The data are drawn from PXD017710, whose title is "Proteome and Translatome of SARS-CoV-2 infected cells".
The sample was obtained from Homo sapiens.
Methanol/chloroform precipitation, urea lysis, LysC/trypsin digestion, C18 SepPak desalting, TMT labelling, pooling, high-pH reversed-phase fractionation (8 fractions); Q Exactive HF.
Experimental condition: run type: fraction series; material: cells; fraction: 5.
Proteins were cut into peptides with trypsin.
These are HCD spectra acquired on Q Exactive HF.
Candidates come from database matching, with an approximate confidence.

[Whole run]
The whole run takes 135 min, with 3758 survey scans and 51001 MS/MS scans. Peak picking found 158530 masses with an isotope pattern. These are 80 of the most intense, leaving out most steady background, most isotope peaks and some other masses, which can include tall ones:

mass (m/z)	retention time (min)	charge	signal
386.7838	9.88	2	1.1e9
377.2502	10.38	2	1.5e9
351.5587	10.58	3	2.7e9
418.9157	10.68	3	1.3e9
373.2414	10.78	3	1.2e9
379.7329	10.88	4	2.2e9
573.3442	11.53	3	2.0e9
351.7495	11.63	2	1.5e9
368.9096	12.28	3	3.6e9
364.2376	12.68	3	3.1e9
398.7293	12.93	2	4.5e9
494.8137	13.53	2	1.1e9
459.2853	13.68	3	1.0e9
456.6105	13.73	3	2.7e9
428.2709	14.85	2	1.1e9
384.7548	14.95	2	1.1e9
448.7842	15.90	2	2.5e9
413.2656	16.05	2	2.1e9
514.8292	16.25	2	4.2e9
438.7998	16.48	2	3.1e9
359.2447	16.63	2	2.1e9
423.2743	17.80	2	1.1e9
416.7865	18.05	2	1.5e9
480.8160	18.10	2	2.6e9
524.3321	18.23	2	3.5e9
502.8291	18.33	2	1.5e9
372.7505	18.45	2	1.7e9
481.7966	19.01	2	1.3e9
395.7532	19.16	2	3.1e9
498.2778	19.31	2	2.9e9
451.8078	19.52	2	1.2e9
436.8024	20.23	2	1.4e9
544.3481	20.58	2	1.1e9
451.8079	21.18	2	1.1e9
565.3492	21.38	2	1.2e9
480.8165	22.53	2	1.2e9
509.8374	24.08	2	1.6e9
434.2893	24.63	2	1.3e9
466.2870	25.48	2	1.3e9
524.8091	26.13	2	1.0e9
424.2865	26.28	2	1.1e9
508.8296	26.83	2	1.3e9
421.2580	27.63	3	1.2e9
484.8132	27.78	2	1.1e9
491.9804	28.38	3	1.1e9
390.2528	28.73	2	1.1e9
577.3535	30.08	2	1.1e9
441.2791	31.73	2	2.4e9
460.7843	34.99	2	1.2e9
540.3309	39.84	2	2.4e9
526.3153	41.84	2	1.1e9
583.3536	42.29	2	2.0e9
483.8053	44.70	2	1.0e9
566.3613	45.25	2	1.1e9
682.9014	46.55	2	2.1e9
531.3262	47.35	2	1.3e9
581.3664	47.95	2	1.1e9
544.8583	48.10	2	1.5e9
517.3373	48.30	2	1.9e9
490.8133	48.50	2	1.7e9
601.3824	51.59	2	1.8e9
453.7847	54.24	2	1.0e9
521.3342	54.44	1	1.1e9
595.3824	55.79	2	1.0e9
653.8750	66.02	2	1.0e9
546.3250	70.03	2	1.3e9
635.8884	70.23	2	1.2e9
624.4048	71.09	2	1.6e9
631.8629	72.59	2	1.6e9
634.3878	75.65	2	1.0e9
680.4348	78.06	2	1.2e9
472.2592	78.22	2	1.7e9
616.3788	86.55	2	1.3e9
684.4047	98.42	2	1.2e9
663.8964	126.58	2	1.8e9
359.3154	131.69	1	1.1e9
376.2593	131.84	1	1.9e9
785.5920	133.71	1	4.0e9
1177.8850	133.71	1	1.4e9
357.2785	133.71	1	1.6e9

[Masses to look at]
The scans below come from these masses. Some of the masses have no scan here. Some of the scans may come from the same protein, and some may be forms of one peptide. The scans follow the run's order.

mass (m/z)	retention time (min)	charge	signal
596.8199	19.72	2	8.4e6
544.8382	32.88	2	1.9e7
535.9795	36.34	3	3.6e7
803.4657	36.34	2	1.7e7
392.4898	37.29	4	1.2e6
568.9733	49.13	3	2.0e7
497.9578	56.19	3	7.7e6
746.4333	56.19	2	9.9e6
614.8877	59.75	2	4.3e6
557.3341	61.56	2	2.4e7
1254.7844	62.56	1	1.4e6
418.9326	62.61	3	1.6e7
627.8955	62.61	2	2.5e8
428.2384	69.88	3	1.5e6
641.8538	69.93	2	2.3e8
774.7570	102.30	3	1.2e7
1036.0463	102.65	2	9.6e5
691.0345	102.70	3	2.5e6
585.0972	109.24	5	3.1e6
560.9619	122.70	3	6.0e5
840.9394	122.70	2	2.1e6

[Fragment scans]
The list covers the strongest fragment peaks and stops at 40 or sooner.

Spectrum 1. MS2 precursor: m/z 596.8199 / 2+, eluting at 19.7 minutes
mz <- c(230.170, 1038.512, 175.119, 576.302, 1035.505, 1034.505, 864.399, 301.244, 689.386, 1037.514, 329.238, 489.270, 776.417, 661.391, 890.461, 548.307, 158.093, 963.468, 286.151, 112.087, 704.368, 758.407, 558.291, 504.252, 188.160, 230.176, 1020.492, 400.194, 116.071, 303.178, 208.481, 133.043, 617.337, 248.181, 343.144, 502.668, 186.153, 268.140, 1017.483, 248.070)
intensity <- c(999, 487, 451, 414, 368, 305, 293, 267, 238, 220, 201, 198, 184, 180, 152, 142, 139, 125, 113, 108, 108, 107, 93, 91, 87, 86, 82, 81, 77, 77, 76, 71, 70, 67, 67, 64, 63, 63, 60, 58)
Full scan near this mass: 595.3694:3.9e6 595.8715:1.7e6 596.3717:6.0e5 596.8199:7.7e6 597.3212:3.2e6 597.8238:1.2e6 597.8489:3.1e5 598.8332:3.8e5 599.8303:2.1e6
Peaks accounted for: 175.119 y1 +R; 303.178 y2 +Q; 504.252 y4 +SN; 617.337 y5 +L; 704.368 y6 +S; 864.399 y7 +C(cam); 329.238 b1 +(tmt)-V; 489.270 b2 +C(cam); 576.302 b3 +S; 689.386 b4 +L; 776.417 b5 +S; 890.461 b6 +N; 158.093 y1-17; 286.151 y2-17; 400.194 y3-17; 558.291 b3-18; 758.407 b5-18; 301.244 a1; 548.307 a3; 661.391 a4; 248.070 C(cam)S internal; 112.087 imm. R-17; 133.043 imm. C(cam); 230.170 intact tag
Candidates, best first: {"(tmt)-VC(cam)SLSNQR": "99%"}
Protein: Protein ITPRID2 (ITPRID2, P28290)

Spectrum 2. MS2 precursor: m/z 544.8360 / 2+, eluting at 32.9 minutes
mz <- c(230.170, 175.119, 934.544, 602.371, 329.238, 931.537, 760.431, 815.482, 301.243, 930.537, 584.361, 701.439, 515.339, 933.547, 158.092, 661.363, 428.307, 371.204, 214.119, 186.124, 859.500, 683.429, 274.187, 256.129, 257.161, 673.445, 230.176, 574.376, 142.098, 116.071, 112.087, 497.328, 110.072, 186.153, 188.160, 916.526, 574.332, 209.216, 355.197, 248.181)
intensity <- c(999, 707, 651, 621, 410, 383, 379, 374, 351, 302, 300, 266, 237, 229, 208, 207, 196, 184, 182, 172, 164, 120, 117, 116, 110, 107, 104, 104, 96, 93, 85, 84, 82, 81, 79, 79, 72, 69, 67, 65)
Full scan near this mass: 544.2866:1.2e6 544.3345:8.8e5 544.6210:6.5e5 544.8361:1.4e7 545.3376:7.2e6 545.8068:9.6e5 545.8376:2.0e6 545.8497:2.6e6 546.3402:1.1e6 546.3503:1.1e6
Peaks accounted for: 175.119 y1 +R; 274.187 y2 +V; 574.332 y5 +SVN; 661.363 y6 +S; 760.431 y7 +V; 329.238 b1 +(tmt)-V; 428.307 b2 +V; 515.339 b3 +S; 602.371 b4 +S; 701.439 b5 +V; 815.482 b6 +N; 158.092 y1-17; 257.161 y2-17; 371.204 y3-17; 497.328 b3-18; 584.361 b4-18; 683.429 b5-18; 301.243 a1; 574.376 a4; 673.445 a5; 186.124 VN-28 internal; 214.119 VN internal; 112.087 imm. R-17; 230.170 intact tag
Candidates, best first: {"(tmt)-VVSSVNVR": "99%"}
Protein: Protein ITPRID2 (ITPRID2, P28290)

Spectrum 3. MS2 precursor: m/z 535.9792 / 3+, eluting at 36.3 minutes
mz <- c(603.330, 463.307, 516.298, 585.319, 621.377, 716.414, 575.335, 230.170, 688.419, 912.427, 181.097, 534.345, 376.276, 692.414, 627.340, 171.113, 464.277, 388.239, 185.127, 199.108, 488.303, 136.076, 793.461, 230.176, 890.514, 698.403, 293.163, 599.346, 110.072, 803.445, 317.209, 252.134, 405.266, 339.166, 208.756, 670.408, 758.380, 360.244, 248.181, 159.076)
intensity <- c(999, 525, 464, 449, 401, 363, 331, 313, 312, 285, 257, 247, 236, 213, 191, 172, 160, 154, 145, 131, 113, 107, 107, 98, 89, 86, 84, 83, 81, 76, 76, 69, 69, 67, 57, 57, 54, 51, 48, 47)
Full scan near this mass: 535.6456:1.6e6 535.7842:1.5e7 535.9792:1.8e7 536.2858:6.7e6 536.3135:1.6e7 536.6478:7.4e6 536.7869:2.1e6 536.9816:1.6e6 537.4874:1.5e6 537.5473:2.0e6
Peaks accounted for: 376.276 y1 +K(tmt); 463.307 y2 +S; 534.345 y3 +A; 621.377 y4 +S; 692.414 y5 +A; 793.461 y6 +T; 890.514 y7 +P; 388.239 b2 +(tmt)-GT; 516.298 b3 +Q; 603.330 b4 +S; 716.414 b5 +L; 585.319 b4-18; 698.403 b5-18; 360.244 a2; 488.303 a3; 575.335 a4; 688.419 a5; 159.076 AS internal; 171.113 PT-28 internal; 181.097 PT-18 internal; 199.108 PT internal; 230.170 intact tag
Candidates, best first: {"(tmt)-GTQSLPTASASK(tmt)": "99%"}
Protein: Lipid droplet-regulating VLDL assembly factor AUP1 (AUP1, Q9Y679)

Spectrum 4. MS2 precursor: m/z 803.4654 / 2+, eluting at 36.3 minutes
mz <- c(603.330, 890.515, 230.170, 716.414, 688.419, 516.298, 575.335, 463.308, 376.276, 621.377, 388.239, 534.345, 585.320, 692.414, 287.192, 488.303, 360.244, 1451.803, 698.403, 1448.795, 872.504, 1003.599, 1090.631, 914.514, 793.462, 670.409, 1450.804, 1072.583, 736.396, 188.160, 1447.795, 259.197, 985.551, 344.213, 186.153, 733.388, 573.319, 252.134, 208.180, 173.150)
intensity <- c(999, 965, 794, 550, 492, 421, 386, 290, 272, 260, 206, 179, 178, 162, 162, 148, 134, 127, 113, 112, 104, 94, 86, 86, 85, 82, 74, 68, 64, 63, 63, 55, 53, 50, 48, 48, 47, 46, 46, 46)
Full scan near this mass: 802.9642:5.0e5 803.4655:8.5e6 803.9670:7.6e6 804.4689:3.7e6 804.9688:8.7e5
Same neutral mass as scan 3, at another charge and at about the same time. The peaks in common include scan 3's b5, y1, y2, y3, y4, y5, y6 and y7.
Peaks accounted for: 376.276 y1 +K(tmt); 463.308 y2 +S; 534.345 y3 +A; 621.377 y4 +S; 692.414 y5 +A; 793.462 y6 +T; 890.515 y7 +P; 1003.599 y8 +L; 1090.631 y9 +S; 287.192 b1 +(tmt)-G; 388.239 b2 +T; 516.298 b3 +Q; 603.330 b4 +S; 716.414 b5 +L; 914.514 b7 +PT; 985.551 b8 +A; 1072.583 b9 +S; 872.504 y7-18; 585.320 b4-18; 698.403 b5-18; 259.197 a1; 360.244 a2; 488.303 a3; 575.335 a4; 688.419 a5; 230.170 intact tag
Candidates, best first: {"(tmt)-GTQSLPTASASK(tmt)": "99%"}
Protein: Lipid droplet-regulating VLDL assembly factor AUP1 (AUP1, Q9Y679)

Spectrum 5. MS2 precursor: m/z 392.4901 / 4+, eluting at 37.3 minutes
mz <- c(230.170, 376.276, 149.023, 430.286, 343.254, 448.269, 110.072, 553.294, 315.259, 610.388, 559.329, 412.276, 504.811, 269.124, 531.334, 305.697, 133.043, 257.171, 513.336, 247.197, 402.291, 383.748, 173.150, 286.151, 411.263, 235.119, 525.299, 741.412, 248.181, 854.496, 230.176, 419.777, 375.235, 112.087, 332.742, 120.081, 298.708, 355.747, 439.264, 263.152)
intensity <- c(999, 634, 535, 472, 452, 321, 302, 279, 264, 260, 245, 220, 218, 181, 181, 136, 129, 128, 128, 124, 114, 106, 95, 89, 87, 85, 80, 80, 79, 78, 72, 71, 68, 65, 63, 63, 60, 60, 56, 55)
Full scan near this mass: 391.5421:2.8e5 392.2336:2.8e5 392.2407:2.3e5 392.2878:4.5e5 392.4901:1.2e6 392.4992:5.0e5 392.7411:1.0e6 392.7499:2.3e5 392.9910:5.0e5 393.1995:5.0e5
Peaks accounted for: 376.276 y1 +K(tmt); 513.336 y2 +H; 257.171 y2(2+); 610.388 y3 +P; 305.697 y3(2+); 383.748 y4(2+) +R; 448.269 y5(2+) +E; 504.811 y6(2+) +L; 343.254 b1 +(tmt)-L; 430.286 b2 +S; 559.329 b3 +E; 375.235 y4-17(2+); 439.264 y5-18(2+); 412.276 b2-18; 315.259 a1; 402.291 a2; 531.334 a3; 235.119 PH internal; 286.151 ER internal; 110.072 imm. H; 112.087 imm. R-17; 230.170 intact tag
Candidates, best first: {"(tmt)-LSELERPHK(tmt)": "99%"}
Protein: Elongin-A (ELOA, Q14241)

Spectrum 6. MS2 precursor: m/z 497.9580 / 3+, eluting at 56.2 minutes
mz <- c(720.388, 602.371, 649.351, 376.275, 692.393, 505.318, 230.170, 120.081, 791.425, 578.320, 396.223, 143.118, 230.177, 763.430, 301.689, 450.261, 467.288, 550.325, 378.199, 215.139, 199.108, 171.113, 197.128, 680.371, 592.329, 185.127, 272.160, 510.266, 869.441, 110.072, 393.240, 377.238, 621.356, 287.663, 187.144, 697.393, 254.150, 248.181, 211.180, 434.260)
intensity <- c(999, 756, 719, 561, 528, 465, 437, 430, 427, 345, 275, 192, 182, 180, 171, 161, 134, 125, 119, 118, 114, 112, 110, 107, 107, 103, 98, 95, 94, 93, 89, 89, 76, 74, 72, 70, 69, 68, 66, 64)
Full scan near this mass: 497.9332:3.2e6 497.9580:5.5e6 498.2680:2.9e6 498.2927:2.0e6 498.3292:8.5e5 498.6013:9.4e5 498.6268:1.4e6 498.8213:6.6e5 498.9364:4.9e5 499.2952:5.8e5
Peaks accounted for: 376.275 y1 +K(tmt); 505.318 y2 +E; 602.371 y3 +P; 301.689 y3(2+); 377.238 b1 +(tmt)-F; 434.260 b2 +G; 592.329 b4 +TG; 649.351 b5 +G; 720.388 b6 +A; 791.425 b7 +A; 621.356 a5; 692.393 a6; 763.430 a7; 143.118 AV-28 internal; 171.113 AV internal; 197.128 VP internal; 120.081 imm. F; 230.170 intact tag
Candidates, best first: {"(tmt)-FGTGGAAVPEK(tmt)": "99%"}
Protein: Elongin-A (ELOA, Q14241)

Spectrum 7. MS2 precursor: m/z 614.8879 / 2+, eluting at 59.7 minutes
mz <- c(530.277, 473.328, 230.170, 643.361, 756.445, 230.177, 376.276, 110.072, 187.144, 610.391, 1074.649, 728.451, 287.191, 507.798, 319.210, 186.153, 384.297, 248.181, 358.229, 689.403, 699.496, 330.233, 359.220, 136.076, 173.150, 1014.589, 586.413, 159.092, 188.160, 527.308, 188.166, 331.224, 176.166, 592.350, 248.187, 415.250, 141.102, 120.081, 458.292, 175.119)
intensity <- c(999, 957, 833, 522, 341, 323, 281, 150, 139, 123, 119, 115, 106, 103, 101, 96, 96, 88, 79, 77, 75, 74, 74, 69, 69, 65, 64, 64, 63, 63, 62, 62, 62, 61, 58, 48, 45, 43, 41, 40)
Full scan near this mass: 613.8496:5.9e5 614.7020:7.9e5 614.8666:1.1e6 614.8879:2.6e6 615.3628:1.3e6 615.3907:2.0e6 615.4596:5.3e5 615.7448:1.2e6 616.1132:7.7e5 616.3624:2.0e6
Peaks accounted for: 376.276 y1 +K(tmt); 473.328 y2 +P; 586.413 y3 +L; 699.496 y4 +L; 287.191 b1 +(tmt)-G; 358.229 b2 +A; 415.250 b3 +G; 530.277 b4 +D; 643.361 b5 +L; 756.445 b6 +L; 330.233 a2; 728.451 a6; 230.170 intact tag
Candidates, best first: {"(tmt)-GAGDLLPK(tmt)": "99%"}
Protein: Elongin-A (ELOA, Q14241)

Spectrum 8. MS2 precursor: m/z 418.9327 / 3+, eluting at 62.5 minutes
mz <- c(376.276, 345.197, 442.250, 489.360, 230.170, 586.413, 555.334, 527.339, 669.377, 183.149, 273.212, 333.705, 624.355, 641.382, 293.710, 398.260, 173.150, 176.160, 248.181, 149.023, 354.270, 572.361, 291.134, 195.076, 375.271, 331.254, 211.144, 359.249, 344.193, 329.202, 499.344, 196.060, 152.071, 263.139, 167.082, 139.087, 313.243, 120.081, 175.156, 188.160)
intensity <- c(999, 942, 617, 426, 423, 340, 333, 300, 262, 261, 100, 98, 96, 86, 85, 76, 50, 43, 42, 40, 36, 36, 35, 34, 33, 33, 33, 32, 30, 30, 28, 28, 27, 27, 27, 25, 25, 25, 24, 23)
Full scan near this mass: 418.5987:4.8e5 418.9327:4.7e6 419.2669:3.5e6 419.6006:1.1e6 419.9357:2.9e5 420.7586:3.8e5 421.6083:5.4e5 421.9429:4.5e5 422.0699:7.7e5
Peaks accounted for: 376.276 y1 +K(tmt); 489.360 y2 +I; 586.413 y3 +P; 293.710 y3(2+); 345.197 b1 +(tmt)-D; 442.250 b2 +P; 555.334 b3 +L; 669.377 b4 +N; 359.249 y1-17; 527.339 a3; 641.382 a4; 183.149 PL-28 internal; 211.144 PL internal; 230.170 intact tag
Candidates, best first: {"(tmt)-DPLNPIK(tmt)": "99%"}
Protein: Inorganic pyrophosphatase (PPA1, Q15181)

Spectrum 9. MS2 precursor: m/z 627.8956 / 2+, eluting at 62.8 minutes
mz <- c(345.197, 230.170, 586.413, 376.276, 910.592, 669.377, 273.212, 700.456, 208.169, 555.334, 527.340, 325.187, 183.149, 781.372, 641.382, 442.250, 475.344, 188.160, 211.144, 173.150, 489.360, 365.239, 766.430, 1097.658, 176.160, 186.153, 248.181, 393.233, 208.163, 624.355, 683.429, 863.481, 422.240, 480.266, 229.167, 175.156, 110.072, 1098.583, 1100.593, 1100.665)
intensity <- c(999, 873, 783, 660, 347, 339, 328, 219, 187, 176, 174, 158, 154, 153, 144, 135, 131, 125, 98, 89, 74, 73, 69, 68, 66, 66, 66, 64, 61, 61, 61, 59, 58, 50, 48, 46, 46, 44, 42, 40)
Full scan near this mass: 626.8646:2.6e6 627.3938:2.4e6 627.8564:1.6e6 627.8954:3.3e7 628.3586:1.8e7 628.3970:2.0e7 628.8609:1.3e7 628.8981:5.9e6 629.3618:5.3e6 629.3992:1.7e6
The same neutral mass as scan 8, in a different charge state and at about the same time. The peaks in common include scan 8's b1, b2, b3, b4, y1, y2 and y3.
Peaks accounted for: 376.276 y1 +K(tmt); 489.360 y2 +I; 586.413 y3 +P; 700.456 y4 +N; 910.592 y6 +PL; 345.197 b1 +(tmt)-D; 442.250 b2 +P; 555.334 b3 +L; 669.377 b4 +N; 766.430 b5 +P; 683.429 y4-17; 527.340 a3; 641.382 a4; 183.149 PL-28 internal; 211.144 PL internal; 325.187 PLN internal; 422.240 PLNP internal; 230.170 intact tag
Candidates, best first: {"(tmt)-DPLNPIK(tmt)": "99%"}
Protein: Inorganic pyrophosphatase (PPA1, Q15181)

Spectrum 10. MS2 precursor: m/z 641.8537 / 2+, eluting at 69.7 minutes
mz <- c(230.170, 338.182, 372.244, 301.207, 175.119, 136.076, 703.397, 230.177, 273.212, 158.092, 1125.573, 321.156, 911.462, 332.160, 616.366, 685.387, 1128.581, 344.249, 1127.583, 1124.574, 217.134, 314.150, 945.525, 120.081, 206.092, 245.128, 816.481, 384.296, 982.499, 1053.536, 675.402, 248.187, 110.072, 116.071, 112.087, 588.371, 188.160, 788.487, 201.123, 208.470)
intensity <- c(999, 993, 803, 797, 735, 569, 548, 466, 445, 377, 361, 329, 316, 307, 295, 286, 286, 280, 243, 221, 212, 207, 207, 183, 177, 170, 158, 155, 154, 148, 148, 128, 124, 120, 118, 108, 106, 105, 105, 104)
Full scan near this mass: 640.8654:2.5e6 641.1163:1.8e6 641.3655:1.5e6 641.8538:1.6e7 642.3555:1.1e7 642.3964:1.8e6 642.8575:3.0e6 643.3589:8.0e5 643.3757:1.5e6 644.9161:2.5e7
Peaks accounted for: 175.119 y1 +R; 338.182 y2 +Y; 911.462 y7; 982.499 y8 +A; 301.207 b1 +(tmt)-A; 372.244 b2 +A; 616.366 b4 +PF; 703.397 b5 +S; 816.481 b6 +L; 945.525 b7 +E; 158.092 y1-17; 321.156 y2-17; 685.387 b5-18; 273.212 a1; 344.249 a2; 588.371 a4; 675.402 a5; 788.487 a6; 201.123 SL internal; 217.134 PF-28 internal; 245.128 PF internal; 314.150 PFS-18 internal; 332.160 PFS internal; 112.087 imm. R-17; 120.081 imm. F; 136.076 imm. Y; 230.170 intact tag
Candidates, best first: {"(tmt)-AAPFSLEYR": "99%"}
Protein: Inorganic pyrophosphatase (PPA1, Q15181)

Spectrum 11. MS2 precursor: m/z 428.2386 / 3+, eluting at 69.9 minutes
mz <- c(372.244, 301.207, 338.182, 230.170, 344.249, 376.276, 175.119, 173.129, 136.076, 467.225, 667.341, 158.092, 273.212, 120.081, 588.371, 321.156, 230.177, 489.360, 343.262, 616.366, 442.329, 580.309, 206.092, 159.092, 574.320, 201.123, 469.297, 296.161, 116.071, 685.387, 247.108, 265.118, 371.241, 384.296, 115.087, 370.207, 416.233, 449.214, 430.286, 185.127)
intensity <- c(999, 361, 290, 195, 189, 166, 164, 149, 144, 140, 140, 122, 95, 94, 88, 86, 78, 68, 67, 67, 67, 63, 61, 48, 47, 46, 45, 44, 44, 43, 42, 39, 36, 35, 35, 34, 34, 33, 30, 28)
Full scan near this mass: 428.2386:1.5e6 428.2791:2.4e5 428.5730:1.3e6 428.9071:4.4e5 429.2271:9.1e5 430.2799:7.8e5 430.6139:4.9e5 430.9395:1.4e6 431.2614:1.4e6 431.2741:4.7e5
The same neutral mass as scan 10, in a different charge state and at about the same time. Shared peaks include that scan's b1, b2, b4, y1 and y2.
Peaks accounted for: 175.119 y1 +R; 338.182 y2 +Y; 467.225 y3 +E; 580.309 y4 +L; 667.341 y5 +S; 301.207 b1 +(tmt)-A; 372.244 b2 +A; 469.297 b3 +P; 616.366 b4 +F; 158.092 y1-17; 321.156 y2-17; 449.214 y3-18; 685.387 b5-18; 273.212 a1; 344.249 a2; 588.371 a4; 173.129 SL-28 internal; 201.123 SL internal; 120.081 imm. F; 136.076 imm. Y; 230.170 intact tag
Candidates, best first: {"(tmt)-AAPFSLEYR": "99%"}
Protein: Inorganic pyrophosphatase (PPA1, Q15181)

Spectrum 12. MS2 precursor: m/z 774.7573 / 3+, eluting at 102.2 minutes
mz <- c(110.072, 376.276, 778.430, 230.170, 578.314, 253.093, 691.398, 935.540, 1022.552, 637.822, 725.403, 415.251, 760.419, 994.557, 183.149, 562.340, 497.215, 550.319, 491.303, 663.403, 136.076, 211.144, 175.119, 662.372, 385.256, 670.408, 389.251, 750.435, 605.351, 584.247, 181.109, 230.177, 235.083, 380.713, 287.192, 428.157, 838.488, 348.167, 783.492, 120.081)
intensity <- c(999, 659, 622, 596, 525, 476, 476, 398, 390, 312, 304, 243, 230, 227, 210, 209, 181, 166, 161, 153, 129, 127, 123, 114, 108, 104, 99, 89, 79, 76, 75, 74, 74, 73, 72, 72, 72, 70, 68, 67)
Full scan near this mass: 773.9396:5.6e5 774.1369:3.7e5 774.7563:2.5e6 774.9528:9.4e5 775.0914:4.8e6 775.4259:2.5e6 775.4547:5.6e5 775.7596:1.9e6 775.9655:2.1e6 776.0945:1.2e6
Peaks accounted for: 376.276 y1 +K(tmt); 491.303 y2 +D; 562.340 y3 +A; 725.403 y4 +Y; 838.488 y5 +I; 935.540 y6 +P; 287.192 b1 +(tmt)-G; 415.251 b2 +Q; 578.314 b3 +Y; 691.398 b4 +I; 778.430 b5 +S; 1022.552 b7 +PF; 637.822 b9(2+) +HD; 760.419 b5-18; 550.319 a3; 663.403 a4; 750.435 a5; 994.557 a7; 183.149 IP-28 internal; 211.144 IP internal; 253.093 HD internal; 497.215 PFHD internal; 110.072 imm. H; 120.081 imm. F; 136.076 imm. Y; 230.170 intact tag
Candidates, best first: {"(tmt)-GQYISPFHDIPIYADK(tmt)": "99%"}
Protein: Inorganic pyrophosphatase (PPA1, Q15181)

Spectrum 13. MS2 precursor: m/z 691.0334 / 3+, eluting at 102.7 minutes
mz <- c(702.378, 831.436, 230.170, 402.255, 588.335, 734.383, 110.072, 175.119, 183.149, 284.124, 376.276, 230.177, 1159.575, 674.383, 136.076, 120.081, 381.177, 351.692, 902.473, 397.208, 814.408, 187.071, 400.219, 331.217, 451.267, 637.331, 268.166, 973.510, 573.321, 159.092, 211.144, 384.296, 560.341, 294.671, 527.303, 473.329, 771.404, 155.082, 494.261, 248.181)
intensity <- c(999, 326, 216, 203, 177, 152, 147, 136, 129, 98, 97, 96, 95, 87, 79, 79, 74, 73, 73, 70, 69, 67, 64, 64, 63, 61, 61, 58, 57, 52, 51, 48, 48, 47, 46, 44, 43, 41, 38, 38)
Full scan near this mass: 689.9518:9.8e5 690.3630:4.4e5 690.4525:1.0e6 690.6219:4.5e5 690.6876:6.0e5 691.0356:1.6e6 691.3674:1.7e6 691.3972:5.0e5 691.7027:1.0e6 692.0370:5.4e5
Peaks accounted for: 175.119 y1 +R; 451.267 y3 +LY; 637.331 y5 +GE; 734.383 y6 +P; 831.436 y7 +P; 902.473 y8 +A; 973.510 y9 +A; 1159.575 y11 +GE; 331.217 b1 +(tmt)-T; 402.255 b2 +A; 588.335 b3 +W; 702.378 b4 +N; 814.408 y7-17; 560.341 a3; 674.383 a4; 155.082 PG internal; 183.149 PL-28 internal; 187.071 GE internal; 211.144 PL internal; 268.166 PLG internal; 284.124 PGE internal; 381.177 PPGE internal; 397.208 PLGE internal; 494.261 PPGEL internal; 136.076 imm. Y; 159.092 imm. W; 230.170 intact tag
Candidates, best first: {"(tmt)-TAWNPLGEAAPPGELYR": "99%"}
Protein: HIRA-interacting protein 3 (HIRIP3, Q9BW71)

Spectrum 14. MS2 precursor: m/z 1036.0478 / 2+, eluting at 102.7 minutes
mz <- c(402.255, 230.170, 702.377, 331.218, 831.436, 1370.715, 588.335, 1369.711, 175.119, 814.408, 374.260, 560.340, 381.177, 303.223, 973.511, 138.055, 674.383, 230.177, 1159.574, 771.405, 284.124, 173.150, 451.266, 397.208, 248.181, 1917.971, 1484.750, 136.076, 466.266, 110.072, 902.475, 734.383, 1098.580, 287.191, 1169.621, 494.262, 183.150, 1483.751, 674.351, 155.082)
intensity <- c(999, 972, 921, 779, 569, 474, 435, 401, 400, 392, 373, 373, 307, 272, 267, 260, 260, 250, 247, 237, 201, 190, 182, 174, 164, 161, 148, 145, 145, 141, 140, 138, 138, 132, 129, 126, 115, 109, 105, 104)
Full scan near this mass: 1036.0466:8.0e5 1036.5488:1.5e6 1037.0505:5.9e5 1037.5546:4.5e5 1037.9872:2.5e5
The same neutral mass as scan 13, in a different charge state and at about the same time. The peaks in common include scan 13's b4, y1, y3, y6, y7, y8, y9 and y11.
Peaks accounted for: 175.119 y1 +R; 451.266 y3 +LY; 734.383 y6 +PGE; 831.436 y7 +P; 902.475 y8 +A; 973.511 y9 +A; 1159.574 y11 +GE; 1369.711 y13 +PL; 1483.751 y14 +N; 331.218 b1 +(tmt)-T; 402.255 b2 +A; 588.335 b3 +W; 702.377 b4 +N; 1098.580 b8; 1169.621 b9 +A; 814.408 y7-17; 303.223 a1; 374.260 a2; 560.340 a3; 674.383 a4; 155.082 PG internal; 284.124 PGE internal; 381.177 PPGE internal; 397.208 PLGE internal; 494.262 PPGEL internal; 136.076 imm. Y; 230.170 intact tag; 1370.715 y13+i; 1484.750 y14+i
Candidates, best first: {"(tmt)-TAWNPLGEAAPPGELYR": "99%"}
Protein: HIRA-interacting protein 3 (HIRIP3, Q9BW71)

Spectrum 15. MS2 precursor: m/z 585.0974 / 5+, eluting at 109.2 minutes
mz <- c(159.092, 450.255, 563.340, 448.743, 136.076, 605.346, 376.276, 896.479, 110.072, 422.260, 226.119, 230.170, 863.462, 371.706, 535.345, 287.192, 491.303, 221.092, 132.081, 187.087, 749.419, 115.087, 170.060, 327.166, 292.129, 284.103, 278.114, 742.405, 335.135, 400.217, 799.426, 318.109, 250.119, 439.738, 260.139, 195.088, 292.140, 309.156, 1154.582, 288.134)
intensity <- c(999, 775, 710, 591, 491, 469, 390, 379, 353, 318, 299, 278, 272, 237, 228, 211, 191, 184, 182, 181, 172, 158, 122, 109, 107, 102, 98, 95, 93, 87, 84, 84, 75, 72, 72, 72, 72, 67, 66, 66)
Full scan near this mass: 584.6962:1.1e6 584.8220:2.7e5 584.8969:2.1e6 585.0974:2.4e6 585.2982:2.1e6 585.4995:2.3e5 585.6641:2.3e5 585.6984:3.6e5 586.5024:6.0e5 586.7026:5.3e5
Peaks accounted for: 376.276 y1 +K(tmt); 491.303 y2 +D; 605.346 y3 +N; 742.405 y4 +H; 371.706 y4(2+); 799.426 y5 +G; 400.217 y5(2+); 896.479 y6 +P; 448.743 y6(2+); 287.192 b1 +(tmt)-G; 450.255 b2 +Y; 563.340 b3 +I; 749.419 b4 +W; 863.462 b5 +N; 1154.582 b8 +YGA; 439.738 y6-18(2+); 422.260 a2; 535.345 a3; 195.088 GH internal; 221.092 YG internal; 226.119 PQ internal; 250.119 NY-28 internal; 260.139 TW-28 internal; 278.114 NY internal; 288.134 TW internal; 292.129 YGA internal; 292.140 PGH internal; 309.156 PQT-18 internal; 327.166 PQT internal; 335.135 NYG internal; 110.072 imm. H; 136.076 imm. Y; 159.092 imm. W; 230.170 intact tag
Candidates, best first: {"(tmt)-GYIWNYGAIPQTWEDPGHNDK(tmt) with an M+2 precursor": "99%"}
Protein: Inorganic pyrophosphatase (PPA1, Q15181)

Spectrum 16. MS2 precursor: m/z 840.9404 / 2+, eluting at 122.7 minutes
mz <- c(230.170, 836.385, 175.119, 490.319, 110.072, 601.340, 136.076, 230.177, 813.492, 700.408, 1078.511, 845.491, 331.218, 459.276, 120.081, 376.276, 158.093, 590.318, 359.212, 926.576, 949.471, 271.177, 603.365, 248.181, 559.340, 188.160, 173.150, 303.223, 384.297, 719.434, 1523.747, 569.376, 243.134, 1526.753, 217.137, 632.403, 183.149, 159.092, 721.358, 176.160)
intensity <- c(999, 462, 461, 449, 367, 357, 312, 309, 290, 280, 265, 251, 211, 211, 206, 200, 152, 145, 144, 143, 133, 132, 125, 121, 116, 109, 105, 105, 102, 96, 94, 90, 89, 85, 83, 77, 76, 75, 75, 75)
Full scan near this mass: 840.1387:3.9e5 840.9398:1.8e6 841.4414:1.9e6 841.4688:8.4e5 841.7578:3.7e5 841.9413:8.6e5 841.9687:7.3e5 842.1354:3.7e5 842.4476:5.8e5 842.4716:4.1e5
Peaks accounted for: 175.119 y1 +R; 603.365 y5; 845.491 y7 +LE; 331.218 b1 +(tmt)-T; 459.276 b2 +Q; 590.318 b3 +M; 721.358 b4 +M; 836.385 b5 +D; 949.471 b6 +L; 1078.511 b7 +E; 158.093 y1-17; 271.177 y2-17; 303.223 a1; 230.170 intact tag
Candidates, best first: {"(tmt)-TQMMDLELAMLR": "99%"}
Protein: Protein ITPRID2 (ITPRID2, P28290)

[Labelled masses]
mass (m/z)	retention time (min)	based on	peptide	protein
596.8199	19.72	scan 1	(tmt)-VC(cam)SLSNQR	ITPRID2
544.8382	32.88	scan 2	(tmt)-VVSSVNVR	ITPRID2
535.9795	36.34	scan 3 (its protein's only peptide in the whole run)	(tmt)-GTQSLPTASASK(tmt)	AUP1 (rests on one peptide)
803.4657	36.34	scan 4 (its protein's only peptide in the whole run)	(tmt)-GTQSLPTASASK(tmt)	AUP1 (rests on one peptide)
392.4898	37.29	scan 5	(tmt)-LSELERPHK(tmt)	ELOA
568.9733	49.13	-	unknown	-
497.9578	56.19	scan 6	(tmt)-FGTGGAAVPEK(tmt)	ELOA
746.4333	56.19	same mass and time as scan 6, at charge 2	(tmt)-FGTGGAAVPEK(tmt)	ELOA
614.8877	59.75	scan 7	(tmt)-GAGDLLPK(tmt)	ELOA
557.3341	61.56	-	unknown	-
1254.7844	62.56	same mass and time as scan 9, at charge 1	(tmt)-DPLNPIK(tmt)	PPA1
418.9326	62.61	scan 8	(tmt)-DPLNPIK(tmt)	PPA1
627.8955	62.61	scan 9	(tmt)-DPLNPIK(tmt)	PPA1
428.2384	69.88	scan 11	(tmt)-AAPFSLEYR	PPA1
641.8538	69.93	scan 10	(tmt)-AAPFSLEYR	PPA1
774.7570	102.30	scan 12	(tmt)-GQYISPFHDIPIYADK(tmt)	PPA1
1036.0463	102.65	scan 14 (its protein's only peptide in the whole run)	(tmt)-TAWNPLGEAAPPGELYR	HIRIP3 (rests on one peptide)
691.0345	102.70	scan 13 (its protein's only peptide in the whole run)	(tmt)-TAWNPLGEAAPPGELYR	HIRIP3 (rests on one peptide)
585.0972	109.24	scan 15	(tmt)-GYIWNYGAIPQTWEDPGHNDK(tmt) with an M+2 precursor	PPA1
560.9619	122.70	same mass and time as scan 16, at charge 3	(tmt)-TQMMDLELAMLR	ITPRID2
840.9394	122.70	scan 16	(tmt)-TQMMDLELAMLR	ITPRID2

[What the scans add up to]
- Scans 1, 2 and 16: 3 peptides of Protein ITPRID2 (ITPRID2, P28290). These scans cover residues 702-709, 750-757 and 973-984 of its 1259 residues.
- Scans 5, 6 and 7: 3 peptides of Elongin-A (ELOA, Q14241). These scans cover residues 136-144, 353-360 and 683-693 of its 772 residues.
- Scans 8, 9, 10, 11, 12 and 15: 4 peptides of Inorganic pyrophosphatase (PPA1, Q15181). These scans cover residues 10-18, 26-41, 64-70 and 89-109 of its 289 residues.